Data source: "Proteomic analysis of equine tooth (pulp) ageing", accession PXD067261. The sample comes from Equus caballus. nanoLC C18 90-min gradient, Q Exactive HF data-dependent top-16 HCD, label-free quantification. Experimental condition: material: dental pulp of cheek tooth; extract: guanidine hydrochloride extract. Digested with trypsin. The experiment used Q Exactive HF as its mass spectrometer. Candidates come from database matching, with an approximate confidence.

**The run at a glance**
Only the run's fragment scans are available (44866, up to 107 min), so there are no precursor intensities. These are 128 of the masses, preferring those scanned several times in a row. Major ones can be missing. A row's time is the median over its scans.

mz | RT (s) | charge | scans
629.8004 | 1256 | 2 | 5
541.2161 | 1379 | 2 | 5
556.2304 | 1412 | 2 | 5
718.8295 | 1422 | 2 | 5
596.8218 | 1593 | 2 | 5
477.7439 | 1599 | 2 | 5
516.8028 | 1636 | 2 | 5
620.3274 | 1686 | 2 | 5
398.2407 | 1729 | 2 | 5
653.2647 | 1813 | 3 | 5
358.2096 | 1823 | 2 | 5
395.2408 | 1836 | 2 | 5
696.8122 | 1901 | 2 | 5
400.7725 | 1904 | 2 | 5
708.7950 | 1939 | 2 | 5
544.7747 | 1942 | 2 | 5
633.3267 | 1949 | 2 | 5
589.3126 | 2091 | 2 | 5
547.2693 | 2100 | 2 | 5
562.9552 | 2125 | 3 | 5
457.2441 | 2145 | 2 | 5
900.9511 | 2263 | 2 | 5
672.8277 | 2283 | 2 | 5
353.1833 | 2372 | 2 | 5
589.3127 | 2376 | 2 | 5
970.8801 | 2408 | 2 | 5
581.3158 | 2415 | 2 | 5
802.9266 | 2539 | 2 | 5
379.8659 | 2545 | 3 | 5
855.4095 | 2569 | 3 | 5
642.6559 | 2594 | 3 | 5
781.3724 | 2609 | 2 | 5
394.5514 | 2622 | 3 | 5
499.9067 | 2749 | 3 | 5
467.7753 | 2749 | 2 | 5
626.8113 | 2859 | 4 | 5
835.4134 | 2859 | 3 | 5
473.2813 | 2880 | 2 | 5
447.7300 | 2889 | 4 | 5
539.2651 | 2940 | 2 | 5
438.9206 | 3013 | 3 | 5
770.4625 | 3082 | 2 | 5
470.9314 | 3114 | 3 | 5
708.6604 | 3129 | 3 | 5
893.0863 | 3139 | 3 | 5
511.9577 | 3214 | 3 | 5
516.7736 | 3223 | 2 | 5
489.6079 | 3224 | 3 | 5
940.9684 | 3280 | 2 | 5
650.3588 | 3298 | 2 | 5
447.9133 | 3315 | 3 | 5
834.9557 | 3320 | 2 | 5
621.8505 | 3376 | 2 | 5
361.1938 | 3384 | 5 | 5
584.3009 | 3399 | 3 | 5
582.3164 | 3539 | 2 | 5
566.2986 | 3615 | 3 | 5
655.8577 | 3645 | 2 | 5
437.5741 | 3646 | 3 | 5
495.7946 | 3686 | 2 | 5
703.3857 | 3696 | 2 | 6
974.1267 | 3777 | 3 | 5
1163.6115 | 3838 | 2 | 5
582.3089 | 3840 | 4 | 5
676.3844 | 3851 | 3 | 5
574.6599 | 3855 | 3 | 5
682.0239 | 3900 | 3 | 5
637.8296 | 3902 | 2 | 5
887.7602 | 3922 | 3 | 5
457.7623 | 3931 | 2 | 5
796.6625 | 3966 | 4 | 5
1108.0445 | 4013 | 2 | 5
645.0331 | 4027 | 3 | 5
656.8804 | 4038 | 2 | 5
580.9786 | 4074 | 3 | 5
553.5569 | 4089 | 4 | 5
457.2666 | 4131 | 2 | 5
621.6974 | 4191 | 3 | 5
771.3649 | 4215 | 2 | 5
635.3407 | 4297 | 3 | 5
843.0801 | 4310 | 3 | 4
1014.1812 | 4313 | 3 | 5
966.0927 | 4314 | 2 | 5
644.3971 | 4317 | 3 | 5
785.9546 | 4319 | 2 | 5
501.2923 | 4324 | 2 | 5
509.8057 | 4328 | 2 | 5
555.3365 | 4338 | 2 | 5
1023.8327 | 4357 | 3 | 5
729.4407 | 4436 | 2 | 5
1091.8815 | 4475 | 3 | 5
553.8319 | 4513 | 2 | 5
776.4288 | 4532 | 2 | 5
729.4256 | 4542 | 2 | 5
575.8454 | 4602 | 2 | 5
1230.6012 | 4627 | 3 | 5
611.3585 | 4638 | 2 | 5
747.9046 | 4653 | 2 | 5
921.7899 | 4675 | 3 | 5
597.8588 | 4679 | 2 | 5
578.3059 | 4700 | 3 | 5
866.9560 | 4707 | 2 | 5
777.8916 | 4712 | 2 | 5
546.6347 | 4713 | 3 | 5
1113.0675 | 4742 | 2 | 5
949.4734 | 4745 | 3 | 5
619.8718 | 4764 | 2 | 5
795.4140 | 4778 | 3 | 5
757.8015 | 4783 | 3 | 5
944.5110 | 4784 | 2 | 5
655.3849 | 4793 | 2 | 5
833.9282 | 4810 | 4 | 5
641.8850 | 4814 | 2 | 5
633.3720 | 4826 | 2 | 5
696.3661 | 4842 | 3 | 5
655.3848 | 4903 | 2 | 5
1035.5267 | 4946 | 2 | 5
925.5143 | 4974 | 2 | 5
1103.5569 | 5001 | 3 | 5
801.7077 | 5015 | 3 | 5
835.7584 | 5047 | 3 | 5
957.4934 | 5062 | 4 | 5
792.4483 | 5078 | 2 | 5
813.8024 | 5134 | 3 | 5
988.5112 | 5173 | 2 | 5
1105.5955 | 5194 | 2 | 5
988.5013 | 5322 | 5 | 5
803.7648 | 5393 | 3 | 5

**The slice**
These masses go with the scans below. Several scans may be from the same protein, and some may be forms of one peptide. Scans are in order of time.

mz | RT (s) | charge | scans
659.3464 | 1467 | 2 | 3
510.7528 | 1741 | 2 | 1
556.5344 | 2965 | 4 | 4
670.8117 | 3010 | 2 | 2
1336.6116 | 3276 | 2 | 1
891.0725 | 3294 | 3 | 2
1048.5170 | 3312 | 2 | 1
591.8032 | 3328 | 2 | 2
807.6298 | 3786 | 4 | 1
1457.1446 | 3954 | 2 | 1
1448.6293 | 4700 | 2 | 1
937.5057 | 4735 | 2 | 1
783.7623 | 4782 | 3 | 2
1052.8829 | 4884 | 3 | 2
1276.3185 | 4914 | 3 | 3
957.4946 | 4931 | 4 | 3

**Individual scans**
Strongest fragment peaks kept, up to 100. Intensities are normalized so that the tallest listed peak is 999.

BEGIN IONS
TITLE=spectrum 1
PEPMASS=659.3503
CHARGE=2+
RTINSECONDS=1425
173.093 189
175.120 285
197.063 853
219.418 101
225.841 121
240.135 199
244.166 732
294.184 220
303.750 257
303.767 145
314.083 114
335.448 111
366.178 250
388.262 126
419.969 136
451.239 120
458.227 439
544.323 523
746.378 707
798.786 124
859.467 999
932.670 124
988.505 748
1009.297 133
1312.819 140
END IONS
Fragment annotation: y1 +R 175.120; y4 +QIQ 544.323; y6 +SD 746.378; y7 +L 859.467; y8 +E 988.505; b4 458.227; a2 173.093
What it could be:
* AEKELSDQIQR isolated at M+1, probability 99%
From: Ezrin (EZR, F7BPT4)

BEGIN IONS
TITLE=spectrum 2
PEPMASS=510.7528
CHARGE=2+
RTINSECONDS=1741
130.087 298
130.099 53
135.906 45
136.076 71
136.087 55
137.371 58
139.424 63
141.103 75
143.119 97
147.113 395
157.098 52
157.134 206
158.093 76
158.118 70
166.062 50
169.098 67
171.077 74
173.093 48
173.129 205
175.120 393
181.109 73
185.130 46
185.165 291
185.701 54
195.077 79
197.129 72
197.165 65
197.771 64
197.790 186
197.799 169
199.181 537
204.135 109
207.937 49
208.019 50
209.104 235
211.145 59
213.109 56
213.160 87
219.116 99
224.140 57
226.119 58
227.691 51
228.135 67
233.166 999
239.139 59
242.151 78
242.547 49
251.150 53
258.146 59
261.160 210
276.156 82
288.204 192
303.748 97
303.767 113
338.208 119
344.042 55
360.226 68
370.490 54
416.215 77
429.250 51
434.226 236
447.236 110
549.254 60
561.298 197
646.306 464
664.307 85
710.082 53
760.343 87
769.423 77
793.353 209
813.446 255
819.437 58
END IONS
Fragment annotation: y1 +K 147.113; y2 +E 276.156; y4 +GT 434.226; y5 +D 549.254; y6 +P 646.306; y7 +N 760.343; b2 +FL 261.160; y1-NH3 130.087; y2-H2O 258.146; y4-H2O 416.215; y4-NH3++ 209.104; a2 233.166
What it could be:
* FLNPDGTEK, probability 90%
From: Prostacyclin synthase (PTGIS, F6YMG4)

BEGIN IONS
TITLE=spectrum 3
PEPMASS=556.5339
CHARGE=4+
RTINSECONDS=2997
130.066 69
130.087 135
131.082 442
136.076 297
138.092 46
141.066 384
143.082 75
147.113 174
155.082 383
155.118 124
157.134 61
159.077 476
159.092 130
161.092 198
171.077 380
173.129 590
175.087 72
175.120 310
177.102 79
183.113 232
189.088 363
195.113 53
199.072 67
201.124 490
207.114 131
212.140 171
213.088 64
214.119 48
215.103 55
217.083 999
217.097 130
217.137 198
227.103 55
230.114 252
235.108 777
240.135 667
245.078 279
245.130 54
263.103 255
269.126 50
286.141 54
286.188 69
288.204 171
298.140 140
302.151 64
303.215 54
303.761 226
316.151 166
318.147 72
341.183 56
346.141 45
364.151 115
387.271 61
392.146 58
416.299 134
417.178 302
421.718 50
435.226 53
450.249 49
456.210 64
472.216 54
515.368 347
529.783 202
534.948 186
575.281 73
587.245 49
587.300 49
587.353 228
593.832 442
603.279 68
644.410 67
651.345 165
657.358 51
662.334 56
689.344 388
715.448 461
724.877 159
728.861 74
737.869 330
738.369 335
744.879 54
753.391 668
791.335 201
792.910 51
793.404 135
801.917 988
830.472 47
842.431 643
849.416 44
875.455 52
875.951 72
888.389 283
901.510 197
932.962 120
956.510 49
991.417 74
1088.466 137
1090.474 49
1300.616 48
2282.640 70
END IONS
Fragment annotation: y1 +K 147.113; y2 +R 303.215; y3 +L 416.299; y4 +V 515.368; y5 +E 644.410; y6 +A 715.448; y7 +D 830.472; y8 +A 901.510; y10++ +ER 593.832; y11++ +D 651.345; y12++ +F 724.877; y13++ +G 753.391; y14++ +P 801.917; y14+++ 534.948; y15++ +F 875.455; y16++ +D 932.962; b2 +GT 159.077; y1-NH3 130.087; y2-NH3 286.188; y13-NH3++ 744.879; y14-H2O++ 792.910; y14-NH3++ 793.404; b2-H2O 141.066; b3-H2O 240.135; b4-H2O 341.183; b5-H2O 456.210; b6-H2O 603.279; a2 131.082; internal VTD-H2O 298.140; internal FPG 302.151; internal VTD 316.151; internal TDF-H2O 346.141; internal TDF 364.151; internal FDE 392.146; internal DFPG 417.178; internal DERA 472.216; y15++ M+1 875.951
What it could be:
* GTVTDFPGFDERADAEVLRK, probability 99%
From: Annexin (ANXA5, A0A3Q2I5B6)

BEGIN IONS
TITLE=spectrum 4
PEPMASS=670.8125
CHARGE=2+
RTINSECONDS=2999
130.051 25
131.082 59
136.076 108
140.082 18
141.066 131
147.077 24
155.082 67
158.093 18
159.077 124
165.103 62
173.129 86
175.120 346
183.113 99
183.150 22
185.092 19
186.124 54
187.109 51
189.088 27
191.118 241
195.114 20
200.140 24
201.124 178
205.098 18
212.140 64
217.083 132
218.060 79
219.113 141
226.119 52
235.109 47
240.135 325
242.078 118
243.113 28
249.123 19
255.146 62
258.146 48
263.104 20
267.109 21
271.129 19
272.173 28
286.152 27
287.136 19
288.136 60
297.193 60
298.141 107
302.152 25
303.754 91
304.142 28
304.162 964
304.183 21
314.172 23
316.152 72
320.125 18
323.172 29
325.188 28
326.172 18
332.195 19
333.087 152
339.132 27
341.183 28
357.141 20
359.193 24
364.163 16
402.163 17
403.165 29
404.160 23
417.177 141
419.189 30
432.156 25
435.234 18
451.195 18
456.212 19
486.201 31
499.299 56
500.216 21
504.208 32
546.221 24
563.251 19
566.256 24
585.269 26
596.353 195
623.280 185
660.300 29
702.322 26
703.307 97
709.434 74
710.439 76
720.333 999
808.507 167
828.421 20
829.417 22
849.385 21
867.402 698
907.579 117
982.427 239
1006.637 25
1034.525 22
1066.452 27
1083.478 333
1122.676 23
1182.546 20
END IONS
Fragment annotation: y1 +R 175.120; y2 +E 304.162; y3 +D 419.189; y4 +F 566.256; y5 +G 623.280; y6 +P 720.333; y7 +F 867.402; y8 +D 982.427; y9 +T 1083.478; y10 +V 1182.546; b2 +GT 159.077; b3 +V 258.146; b4 +T 359.193; y1-NH3 158.093; y2-H2O 286.152; y2-NH3 287.136; y3-NH3 402.163; y6-H2O 702.322; y6-NH3 703.307; y7-H2O 849.385; y9-NH3 1066.452; b2-H2O 141.066; b3-H2O 240.135; b4-H2O 341.183; b5-H2O 456.212; a2 131.082; internal PG 155.082; internal TV-CO 173.129; internal TV-H2O 183.113; internal TD-CO 189.088; internal TV 201.124; internal GF 205.098; internal TD 217.083; internal DF-CO 235.109; internal DF 263.104; internal VTD-H2O 298.141; internal FPG 302.152; internal VTD 316.152; internal GFD 320.125; internal DFPG 417.177; internal PGFDE 546.221
What it could be:
* GTVTDFPGFDER, probability 99%
From: Annexin (ANXA5, A0A3Q2I5B6)

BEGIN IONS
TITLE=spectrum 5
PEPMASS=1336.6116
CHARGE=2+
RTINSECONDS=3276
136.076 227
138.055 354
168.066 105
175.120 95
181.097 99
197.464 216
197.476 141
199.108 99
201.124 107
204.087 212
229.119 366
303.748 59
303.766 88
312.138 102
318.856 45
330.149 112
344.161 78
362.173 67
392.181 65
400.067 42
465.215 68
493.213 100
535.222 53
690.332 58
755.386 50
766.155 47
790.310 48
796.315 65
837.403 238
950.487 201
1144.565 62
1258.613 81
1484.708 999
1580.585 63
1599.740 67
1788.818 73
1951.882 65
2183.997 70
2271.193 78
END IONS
Fragment annotation: y1 +R 175.120; y5 690.332; y6 +F 837.403; y7 +L 950.487; y9 +GH 1144.565; y10 +N 1258.613; y12 +PE 1484.708; y13 +D 1599.740; b2 +VE 229.119; b3 +Y 392.181; a2 201.124; internal PT-H2O 181.097; internal PT 199.108; internal PTM-H2O 312.138; internal PTM 330.149; internal YPT-H2O 344.161; internal YPT 362.173; internal YPTM 493.213; imm Y 136.076
What it could be:
* VEYPTMYSTDPENGHLFNC[+57.0215]IQR isolated at M+1, probability 90%
From: Glutathione S-transferase 3, mitochondrial (MGST3, F6Z037)

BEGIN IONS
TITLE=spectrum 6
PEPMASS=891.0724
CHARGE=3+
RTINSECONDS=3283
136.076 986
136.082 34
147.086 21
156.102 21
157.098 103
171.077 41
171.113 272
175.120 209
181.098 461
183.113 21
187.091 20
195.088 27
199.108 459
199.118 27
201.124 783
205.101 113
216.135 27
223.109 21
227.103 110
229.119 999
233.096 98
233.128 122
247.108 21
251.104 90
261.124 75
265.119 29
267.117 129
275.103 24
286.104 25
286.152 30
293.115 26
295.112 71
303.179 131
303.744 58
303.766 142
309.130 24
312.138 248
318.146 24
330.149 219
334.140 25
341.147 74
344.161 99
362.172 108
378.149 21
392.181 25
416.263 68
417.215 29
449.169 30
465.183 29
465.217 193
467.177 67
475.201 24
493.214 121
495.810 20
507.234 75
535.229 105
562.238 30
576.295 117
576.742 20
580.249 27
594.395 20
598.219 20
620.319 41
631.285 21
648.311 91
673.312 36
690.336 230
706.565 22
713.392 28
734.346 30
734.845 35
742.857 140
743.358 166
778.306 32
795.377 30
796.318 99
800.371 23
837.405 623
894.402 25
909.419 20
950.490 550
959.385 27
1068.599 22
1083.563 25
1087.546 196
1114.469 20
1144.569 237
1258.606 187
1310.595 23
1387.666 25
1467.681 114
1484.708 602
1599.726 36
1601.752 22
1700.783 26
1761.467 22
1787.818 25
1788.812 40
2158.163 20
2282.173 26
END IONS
Fragment annotation: y1 +R 175.120; y2 +Q 303.179; y3 +I 416.263; y4 +C[+57.0215] 576.295; y5 +N 690.336; y6 +F 837.405; y7 +L 950.490; y8 +H 1087.546; y9 +G 1144.569; y10 +N 1258.606; y11 +E 1387.666; y12 +P 1484.708; y12++ 742.857; y13 +D 1599.726; y13++ 800.371; y14 +T 1700.783; y15 +S 1787.818; y15++ 894.402; b2 +VE 229.119; b3 +Y 392.181; y2-NH3 286.152; y5-NH3 673.312; y12-NH3 1467.681; y12-NH3++ 734.346; a2 201.124; internal PT-CO 171.113; internal PT-H2O 181.098; internal GH 195.088; internal PT 199.108; internal TM-CO 205.101; internal YS-CO 223.109; internal PE 227.103; internal TM 233.096; internal YP-CO 233.128; internal YS 251.104; internal YP 261.124; internal EY-CO 265.119; internal MY-CO 267.117; internal EY-H2O 275.103; internal EY 293.115; internal MY 295.112; internal NGH 309.130; internal PTM-H2O 312.138; internal PTM 330.149; internal PEN 341.147; internal YPT-H2O 344.161; internal YPT 362.172; internal YSTD 467.177; internal YPTM 493.214; internal PENGH 535.229; internal PTMYS 580.249; internal PENGHL 648.311; imm Y 136.076; y12-NH3++ M+1 734.845; y12++ M+1 743.358; y15 M+1 1788.812
What it could be:
* VEYPTMYSTDPENGHLFNC[+57.0215]IQR, probability 99%
From: Glutathione S-transferase 3, mitochondrial (MGST3, F6Z037)

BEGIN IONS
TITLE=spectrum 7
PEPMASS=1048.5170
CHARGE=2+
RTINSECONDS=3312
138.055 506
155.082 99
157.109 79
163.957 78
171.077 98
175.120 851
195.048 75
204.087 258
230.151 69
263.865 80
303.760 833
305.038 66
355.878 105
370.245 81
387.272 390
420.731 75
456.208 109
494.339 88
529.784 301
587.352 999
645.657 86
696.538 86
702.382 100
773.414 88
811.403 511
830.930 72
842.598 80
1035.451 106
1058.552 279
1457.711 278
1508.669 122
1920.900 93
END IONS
Fragment annotation: y1 +R 175.120; y3 +VL 387.272; y5 +AE 587.352; y6 +D 702.382; y7 +A 773.414; y9 +ER 1058.552; y9++ 529.784; y14++ 811.403; b14 1508.669; b18 1920.900; y1-H2O 157.109; y3-NH3 370.245; y13-NH3 1457.711; b5-H2O 456.208; a3 230.151; internal PG 155.082
What it could be:
* GTVTDFPGFDERADAEVLR isolated at M+1, probability 90%
From: Annexin (ANXA5, A0A3Q2I5B6)

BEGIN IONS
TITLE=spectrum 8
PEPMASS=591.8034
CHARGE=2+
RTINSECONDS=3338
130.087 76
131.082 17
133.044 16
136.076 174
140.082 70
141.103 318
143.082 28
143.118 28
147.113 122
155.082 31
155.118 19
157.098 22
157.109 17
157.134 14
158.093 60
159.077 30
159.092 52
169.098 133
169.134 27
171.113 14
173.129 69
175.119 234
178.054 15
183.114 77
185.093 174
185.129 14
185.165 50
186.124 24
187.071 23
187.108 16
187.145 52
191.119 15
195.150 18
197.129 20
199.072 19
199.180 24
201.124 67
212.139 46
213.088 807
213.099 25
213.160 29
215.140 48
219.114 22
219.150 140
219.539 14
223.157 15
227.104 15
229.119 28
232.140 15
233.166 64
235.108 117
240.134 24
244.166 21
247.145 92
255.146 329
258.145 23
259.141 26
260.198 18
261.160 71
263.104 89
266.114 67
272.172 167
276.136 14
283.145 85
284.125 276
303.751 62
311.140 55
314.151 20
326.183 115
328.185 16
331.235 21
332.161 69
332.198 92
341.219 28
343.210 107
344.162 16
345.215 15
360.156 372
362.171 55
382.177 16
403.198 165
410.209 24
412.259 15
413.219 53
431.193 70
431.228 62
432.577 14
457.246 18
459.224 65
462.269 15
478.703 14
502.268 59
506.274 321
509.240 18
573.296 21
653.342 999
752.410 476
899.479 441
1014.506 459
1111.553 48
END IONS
Fragment annotation: y1 +R 175.119; y2 +P 272.172; y3 +A 343.210; y4 +Y 506.274; y5 +F 653.342; y6 +V 752.410; y7 +F 899.479; y8 +D 1014.506; y9 +P 1111.553; b2 +AP 169.098; b3 +D 284.125; b4 +F 431.193; y1-H2O 157.109; y1-NH3 158.093; y2-NH3 255.146; y3-NH3 326.183; b3-H2O 266.114; a2 141.103; a4 403.198; internal PD-CO 185.093; internal PD 213.088; internal FV-CO 219.150; internal YA 235.108; internal FV 247.145; internal DF 263.104; internal FY-CO 283.145; internal FY 311.140; internal YAP 332.161; internal PDF 360.156; internal DFV 362.171; internal FYA 382.177; internal VFY 410.209; internal PDFV 459.224; internal DFVF 509.240; imm Y 136.076
What it could be:
* APDFVFYAPR, probability 99%
From: Ezrin (EZR, F7BPT4)

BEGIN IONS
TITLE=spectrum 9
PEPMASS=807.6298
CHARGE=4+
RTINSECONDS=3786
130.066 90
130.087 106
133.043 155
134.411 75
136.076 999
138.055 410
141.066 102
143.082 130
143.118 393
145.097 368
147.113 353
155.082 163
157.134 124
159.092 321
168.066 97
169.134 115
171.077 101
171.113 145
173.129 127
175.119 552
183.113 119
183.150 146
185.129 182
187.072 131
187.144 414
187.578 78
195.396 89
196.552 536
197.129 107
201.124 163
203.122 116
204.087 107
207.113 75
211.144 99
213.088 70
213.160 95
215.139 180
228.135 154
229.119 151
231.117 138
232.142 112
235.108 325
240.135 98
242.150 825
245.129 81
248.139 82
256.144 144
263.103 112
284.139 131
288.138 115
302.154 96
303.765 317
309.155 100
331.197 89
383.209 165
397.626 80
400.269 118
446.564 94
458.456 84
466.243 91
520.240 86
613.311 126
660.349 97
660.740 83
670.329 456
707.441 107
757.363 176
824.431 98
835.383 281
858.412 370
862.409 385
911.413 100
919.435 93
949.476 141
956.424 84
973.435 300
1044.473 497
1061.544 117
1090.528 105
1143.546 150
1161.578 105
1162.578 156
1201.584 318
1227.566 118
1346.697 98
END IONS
Fragment annotation: y1 +R 175.119; y3 +YQ 466.243; y4 +F 613.311; y5 +G 670.329; y6 +S 757.363; y7 +T 858.412; y8 +D 973.435; y9 +A 1044.473; y10 +V 1143.546; b2 +AI 185.129; b9 1090.528; y8-NH3 956.424; a2 157.134; internal QVYE 520.240; imm Y 136.076
What it could be:
* AIKQVYEEEYGSNLEDDVVADTSGFYQR isolated at M+2, probability 70%
* AIKQVYEEEYGSN[+0.9840]LEDDVVADTSGFYQR isolated at M+1, probability 15%
The extra dalton could be deamidation or an isotope peak.
From: Annexin (ANXA5, A0A3Q2I5B6)

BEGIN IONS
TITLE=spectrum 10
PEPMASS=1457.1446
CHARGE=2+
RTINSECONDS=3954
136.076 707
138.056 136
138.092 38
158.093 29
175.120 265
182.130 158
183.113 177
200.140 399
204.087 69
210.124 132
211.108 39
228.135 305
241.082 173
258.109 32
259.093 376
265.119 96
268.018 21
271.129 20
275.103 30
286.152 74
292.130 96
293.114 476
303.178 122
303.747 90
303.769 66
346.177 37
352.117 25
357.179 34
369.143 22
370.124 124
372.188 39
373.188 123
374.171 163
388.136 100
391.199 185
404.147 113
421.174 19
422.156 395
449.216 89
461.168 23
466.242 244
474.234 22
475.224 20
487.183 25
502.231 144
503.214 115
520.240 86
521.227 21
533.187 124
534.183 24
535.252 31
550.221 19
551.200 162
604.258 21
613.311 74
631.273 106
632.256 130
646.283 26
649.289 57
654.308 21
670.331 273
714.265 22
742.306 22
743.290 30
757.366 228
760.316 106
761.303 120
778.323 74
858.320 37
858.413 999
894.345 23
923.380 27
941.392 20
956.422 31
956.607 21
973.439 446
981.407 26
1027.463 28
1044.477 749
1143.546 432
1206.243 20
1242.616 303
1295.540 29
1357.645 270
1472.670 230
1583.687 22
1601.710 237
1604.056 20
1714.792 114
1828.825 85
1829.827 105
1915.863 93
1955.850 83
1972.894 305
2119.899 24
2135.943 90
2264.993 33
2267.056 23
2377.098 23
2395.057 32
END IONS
Fragment annotation: y1 +R 175.120; y2 +Q 303.178; y3 +Y 466.242; y4 +F 613.311; y5 +G 670.331; y6 +S 757.366; y7 +T 858.413; y8 +D 973.439; y9 +A 1044.477; y10 +V 1143.546; y11 +V 1242.616; y12 +D 1357.645; y13 +D 1472.670; y14 +E 1601.710; y15 +L 1714.792; y16 +N 1828.825; y17 +S 1915.863; y18 +G 1972.894; y19 +Y 2135.943; y20 +E 2264.993; b2 +QV 228.135; b3 +Y 391.199; b4 +E 520.240; b5 +E 649.289; b6 +E 778.323; b7 +Y 941.392; y1-NH3 158.093; y2-NH3 286.152; y3-NH3 449.216; y8-NH3 956.422; y14-H2O 1583.687; y18-NH3 1955.850; b2-H2O 210.124; b2-NH3 211.108; b3-H2O 373.188; b3-NH3 374.171; b4-H2O 502.231; b4-NH3 503.214; b5-H2O 631.273; b5-NH3 632.256; b6-H2O 760.316; b6-NH3 761.303; b7-H2O 923.380; b11-NH3 1295.540; a2 200.140; internal EE-H2O 241.082; internal EE 259.093; internal YE-CO 265.119; internal YE-H2O 275.103; internal YQ 292.130; internal YE 293.114; internal NLE 357.179; internal EEE-H2O 370.124; internal GSNL 372.188; internal EEE 388.136; internal YEE-H2O 404.147; internal YEE 422.156; internal VYEE 521.227; internal YEEE 551.200; imm Y 136.076; y16 M+1 1829.827
What it could be:
* QVYEEEYGSNLEDDVVADTSGFYQR, probability 99%
From: Annexin (ANXA5, A0A3Q2I5B6)

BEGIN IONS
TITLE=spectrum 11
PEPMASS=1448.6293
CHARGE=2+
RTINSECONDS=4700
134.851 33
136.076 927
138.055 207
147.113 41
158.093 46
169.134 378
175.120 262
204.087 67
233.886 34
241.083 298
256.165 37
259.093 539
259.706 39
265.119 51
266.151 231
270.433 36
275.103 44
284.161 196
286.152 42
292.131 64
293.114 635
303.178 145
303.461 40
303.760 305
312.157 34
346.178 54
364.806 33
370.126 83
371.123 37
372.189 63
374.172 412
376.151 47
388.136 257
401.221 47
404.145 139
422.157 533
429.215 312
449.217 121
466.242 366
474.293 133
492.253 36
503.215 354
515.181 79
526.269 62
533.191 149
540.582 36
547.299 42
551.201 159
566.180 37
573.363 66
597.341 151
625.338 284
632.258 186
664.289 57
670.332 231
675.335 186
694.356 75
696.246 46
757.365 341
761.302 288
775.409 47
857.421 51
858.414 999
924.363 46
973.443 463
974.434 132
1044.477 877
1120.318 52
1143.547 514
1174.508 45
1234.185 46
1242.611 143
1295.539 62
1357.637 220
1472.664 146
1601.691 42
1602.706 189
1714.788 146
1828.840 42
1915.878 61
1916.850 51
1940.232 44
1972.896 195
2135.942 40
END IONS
Against scan 10, this peptide measures about 17.03 Da lighter. Recurring here: that scan's y11, y12, y13, y15, y16, y17, y18 and y19. Moved by the same mass: scan 10's b3 to 374.172, b4 to 503.215, b5 to 632.258, b6 to 761.302, b7 to 924.363.
Fragment annotation: y1 +R 175.120; y2 +Q 303.178; y3 +Y 466.242; y5 +GF 670.332; y6 +S 757.365; y7 +T 858.414; y8 +D 973.443; y9 +A 1044.477; y10 +V 1143.547; y11 +V 1242.611; y12 +D 1357.637; y13 +D 1472.664; y15 +LE 1714.788; y16 +N 1828.840; y17 +S 1915.878; y18 +G 1972.896; y19 +Y 2135.942; b3 +[-17.0265]-QVY 374.172; b4 +E 503.215; b5 +E 632.258; b6 +E 761.302; b7 +Y 924.363; b11 1295.539; y1-NH3 158.093; y2-NH3 286.152; y3-NH3 449.217; a3 346.178; internal EE-H2O 241.083; internal EE 259.093; internal YE-CO 265.119; internal YE-H2O 275.103; internal YQ 292.131; internal YE 293.114; internal EEE-H2O 370.126; internal GSNL 372.189; internal EEE 388.136; internal YEE-H2O 404.145; internal YEE 422.157; internal YEEE 551.201; imm Y 136.076
What it could be:
* [-17.0265]-QVYEEEYGSNLEDDVVADTSGFYQR, probability 99%
From: Annexin (ANXA5, A0A3Q2I5B6)

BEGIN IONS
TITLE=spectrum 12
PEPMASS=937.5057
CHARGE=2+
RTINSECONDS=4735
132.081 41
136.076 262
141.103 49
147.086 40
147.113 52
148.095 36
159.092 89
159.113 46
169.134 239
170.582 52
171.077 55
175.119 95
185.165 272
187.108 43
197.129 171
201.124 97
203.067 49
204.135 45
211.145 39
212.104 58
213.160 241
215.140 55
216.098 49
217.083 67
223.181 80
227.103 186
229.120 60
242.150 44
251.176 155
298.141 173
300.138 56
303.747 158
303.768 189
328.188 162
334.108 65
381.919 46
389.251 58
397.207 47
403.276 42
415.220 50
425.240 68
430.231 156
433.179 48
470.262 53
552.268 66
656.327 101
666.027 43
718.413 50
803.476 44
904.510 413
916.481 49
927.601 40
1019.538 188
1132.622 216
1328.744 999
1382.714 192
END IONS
Fragment annotation: y1 +R 175.119; y3 +TL 389.251; y6 +LSE 718.413; y8 +SV 904.510; y9 +D 1019.538; y10 +L 1132.622; y12 +PV 1328.744; b2 +VL 213.160; b3 +D 328.188; b4 +S 415.220; b4-H2O 397.207; a2 185.165; internal SV-CO 159.113; internal PV-CO 169.134; internal SV 187.108; internal PV 197.129; internal LS 201.124; internal DS 203.067; internal TL 215.140; internal SE 217.083; internal LD 229.120; internal DSM 334.108; internal PVLD 425.240
What it could be:
* VLDSMPVLDSVLSETLR, probability 99%
From: Prostacyclin synthase (PTGIS, F6YMG4)

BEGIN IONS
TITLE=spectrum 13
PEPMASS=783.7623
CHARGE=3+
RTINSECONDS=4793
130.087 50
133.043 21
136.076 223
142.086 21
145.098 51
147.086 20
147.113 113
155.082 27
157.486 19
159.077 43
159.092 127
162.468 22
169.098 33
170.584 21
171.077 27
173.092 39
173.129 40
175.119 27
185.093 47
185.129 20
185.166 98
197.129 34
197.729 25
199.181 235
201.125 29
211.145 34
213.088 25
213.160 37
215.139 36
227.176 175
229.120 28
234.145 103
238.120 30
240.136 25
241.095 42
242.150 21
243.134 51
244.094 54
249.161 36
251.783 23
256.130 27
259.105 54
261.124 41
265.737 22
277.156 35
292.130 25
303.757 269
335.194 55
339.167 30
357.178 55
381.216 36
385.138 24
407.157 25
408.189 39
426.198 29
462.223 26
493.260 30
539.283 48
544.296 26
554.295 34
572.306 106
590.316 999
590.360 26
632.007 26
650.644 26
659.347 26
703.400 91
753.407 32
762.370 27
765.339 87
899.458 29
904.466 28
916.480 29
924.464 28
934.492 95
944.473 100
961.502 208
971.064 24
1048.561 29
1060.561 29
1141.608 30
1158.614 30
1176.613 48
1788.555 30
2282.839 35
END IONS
Fragment annotation: y1 +K 147.113; y2 +S 234.145; y3 +T 335.194; y5 +GT 493.260; y6 +P 590.316; y7 +L 703.400; y9 +NS 904.466; y10 +G 961.502; y11 +V 1060.561; b2 +IL 227.176; b8 934.492; b10 +LE 1176.613; y1-NH3 130.087; y3-H2O++ 159.092; y6-H2O 572.306; y10-NH3 944.473; b7-H2O 753.407; b8-H2O 916.480; b10-H2O 1158.614; a2 199.181; internal PG 155.082; internal GT 159.077; internal SL-CO 173.129; internal LV-CO 185.166; internal LT-H2O 197.129; internal SL 201.125; internal LP 211.145; internal LV 213.160; internal LT 215.139; internal LD 229.120; internal PGT-H2O 238.120; internal GNS-H2O 241.095; internal LE 243.134; internal DQ 244.094; internal YL-CO 249.161; internal PGT 256.130; internal GNS 259.105; internal YL 277.156; internal QY 292.130; internal LDQ 357.178; internal DQY 407.157; imm Y 136.076
What it could be:
* ILTSLDQYLELVGNSLPGTTSK, probability 99%
From: Protein Niban 2 (NIBAN2, A0A9L0SAP2)

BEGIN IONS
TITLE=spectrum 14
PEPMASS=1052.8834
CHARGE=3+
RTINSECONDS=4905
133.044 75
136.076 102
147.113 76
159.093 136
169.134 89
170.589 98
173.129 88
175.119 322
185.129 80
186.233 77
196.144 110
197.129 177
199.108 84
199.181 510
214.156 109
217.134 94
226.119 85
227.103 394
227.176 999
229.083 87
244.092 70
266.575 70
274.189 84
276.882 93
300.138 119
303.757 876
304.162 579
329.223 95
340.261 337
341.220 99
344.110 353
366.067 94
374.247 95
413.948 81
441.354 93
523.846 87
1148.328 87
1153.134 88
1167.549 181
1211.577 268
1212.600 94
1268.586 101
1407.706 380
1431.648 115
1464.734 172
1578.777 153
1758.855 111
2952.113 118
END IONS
Fragment annotation: y1 +R 175.119; y9 1167.549; y10 +T 1268.586; y11 +Y 1431.648; b2 +LL 227.176; b3 +L 340.261; a2 199.181; internal LLF 374.247; imm Y 136.076
What it could be:
* LLLFPFLSPQKDPEVYTDPEVFQYNR isolated at M+1, probability 60%
* anything else, probability 40%
From: Prostacyclin synthase (PTGIS, F6YMG4), if the peptide is right

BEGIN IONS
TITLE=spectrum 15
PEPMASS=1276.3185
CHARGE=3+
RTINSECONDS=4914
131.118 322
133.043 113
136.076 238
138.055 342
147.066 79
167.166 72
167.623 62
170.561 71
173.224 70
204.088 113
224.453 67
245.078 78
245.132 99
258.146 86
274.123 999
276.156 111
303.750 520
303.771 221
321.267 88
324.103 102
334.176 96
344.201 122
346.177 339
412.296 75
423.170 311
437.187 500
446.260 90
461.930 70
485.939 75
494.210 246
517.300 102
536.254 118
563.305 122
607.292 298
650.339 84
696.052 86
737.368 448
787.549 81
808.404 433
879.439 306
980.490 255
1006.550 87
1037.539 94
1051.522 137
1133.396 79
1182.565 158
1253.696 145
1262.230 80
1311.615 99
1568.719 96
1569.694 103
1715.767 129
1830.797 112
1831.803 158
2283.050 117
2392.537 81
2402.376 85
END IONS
Fragment annotation: y4 446.260; y5 +A 517.300; y9 1006.550; b2 +ML 245.132; b3 +V 344.201; b11 1253.696; y19-H2O++ 1051.522
What it could be:
* MLVVLLQANRDPDAGIDEAQVEQDAQTLFQAGELK isolated at M+1, probability 40%
* MLVVLLQANRDPDAGIDEAQVEQDAQ[+0.9840]TLFQAGELK, probability 5%
* MLVVLLQANRDPDAGIDEAQ[+0.9840]VEQDAQTLFQAGELK, probability 5%
* MLVVLLQANRDPDAGIDEAQVEQ[+0.9840]DAQTLFQAGELK, probability 5%
* anything else, probability 45%
The extra dalton could be deamidation or an isotope peak.
From: Annexin (ANXA5, A0A3Q2I5B6), if the peptide is right

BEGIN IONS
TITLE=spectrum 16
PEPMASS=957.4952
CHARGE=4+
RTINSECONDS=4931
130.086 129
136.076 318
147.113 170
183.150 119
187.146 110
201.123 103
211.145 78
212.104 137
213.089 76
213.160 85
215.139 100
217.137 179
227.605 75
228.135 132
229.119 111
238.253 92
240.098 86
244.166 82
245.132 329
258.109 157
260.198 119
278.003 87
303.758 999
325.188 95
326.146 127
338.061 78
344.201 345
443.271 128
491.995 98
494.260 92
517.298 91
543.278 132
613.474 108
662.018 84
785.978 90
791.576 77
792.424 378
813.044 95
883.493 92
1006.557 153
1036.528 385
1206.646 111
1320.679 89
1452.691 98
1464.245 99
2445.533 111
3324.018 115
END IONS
Fragment annotation: y1 +K 147.113; y2 +L 260.198; y5 +AGE 517.298; y7 +FQ 792.424; y9 +TL 1006.557; y12 +DAQ 1320.679; b2 +ML 245.132; b3 +V 344.201; b4 +V 443.271; y1-NH3 130.086; a2 217.137; internal AGE-H2O 240.098; internal AGE 258.109
What it could be:
* MLVVLLQANRDPDAGIDEAQVEQDAQTLFQAGELK isolated at M+1, probability 85%
* anything else, probability 15%
From: Annexin (ANXA5, A0A3Q2I5B6)

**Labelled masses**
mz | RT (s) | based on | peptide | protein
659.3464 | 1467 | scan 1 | AEKELSDQIQR isolated at M+1 | EZR
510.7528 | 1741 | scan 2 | FLNPDGTEK | PTGIS
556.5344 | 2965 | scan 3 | GTVTDFPGFDERADAEVLRK | ANXA5
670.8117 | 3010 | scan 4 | GTVTDFPGFDER | ANXA5
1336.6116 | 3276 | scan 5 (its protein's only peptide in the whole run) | VEYPTMYSTDPENGHLFNC[+57.0215]IQR isolated at M+1 | MGST3 (rests on one peptide)
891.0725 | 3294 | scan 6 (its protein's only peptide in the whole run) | VEYPTMYSTDPENGHLFNC[+57.0215]IQR | MGST3 (rests on one peptide)
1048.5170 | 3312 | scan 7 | GTVTDFPGFDERADAEVLR isolated at M+1 | ANXA5
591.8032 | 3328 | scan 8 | APDFVFYAPR | EZR
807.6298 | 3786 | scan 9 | AIKQVYEEEYGSNLEDDVVADTSGFYQR isolated at M+2 (uncertain) | ANXA5
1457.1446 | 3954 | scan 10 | QVYEEEYGSNLEDDVVADTSGFYQR | ANXA5
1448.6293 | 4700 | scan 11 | [-17.0265]-QVYEEEYGSNLEDDVVADTSGFYQR | ANXA5
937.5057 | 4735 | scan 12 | VLDSMPVLDSVLSETLR | PTGIS
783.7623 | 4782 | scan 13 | ILTSLDQYLELVGNSLPGTTSK | NIBAN2
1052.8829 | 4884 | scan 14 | LLLFPFLSPQKDPEVYTDPEVFQYNR isolated at M+1 (uncertain) | PTGIS, if the peptide is right
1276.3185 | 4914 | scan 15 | MLVVLLQANRDPDAGIDEAQVEQDAQTLFQAGELK isolated at M+1 (only a guess) | ANXA5, if the peptide is right
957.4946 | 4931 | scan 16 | MLVVLLQANRDPDAGIDEAQVEQDAQTLFQAGELK isolated at M+1 | ANXA5

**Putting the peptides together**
- Scans 1 and 8: 2 peptides of Ezrin (EZR, F7BPT4). These scans cover residues 342-351 and 439-449 of its 664 residues.
- Scans 2 and 12: 2 peptides of Prostacyclin synthase (PTGIS, F6YMG4). These scans cover residues 333-349 and 408-416 of its 499 residues. Scan 14 may belong here too.
- Scans 3, 4, 7, 9, 10, 11 and 16: 6 peptides of Annexin (ANXA5, A0A3Q2I5B6). These scans cover residues 36-55 and 153-215 of its 350 residues. Scan 15 may belong here too.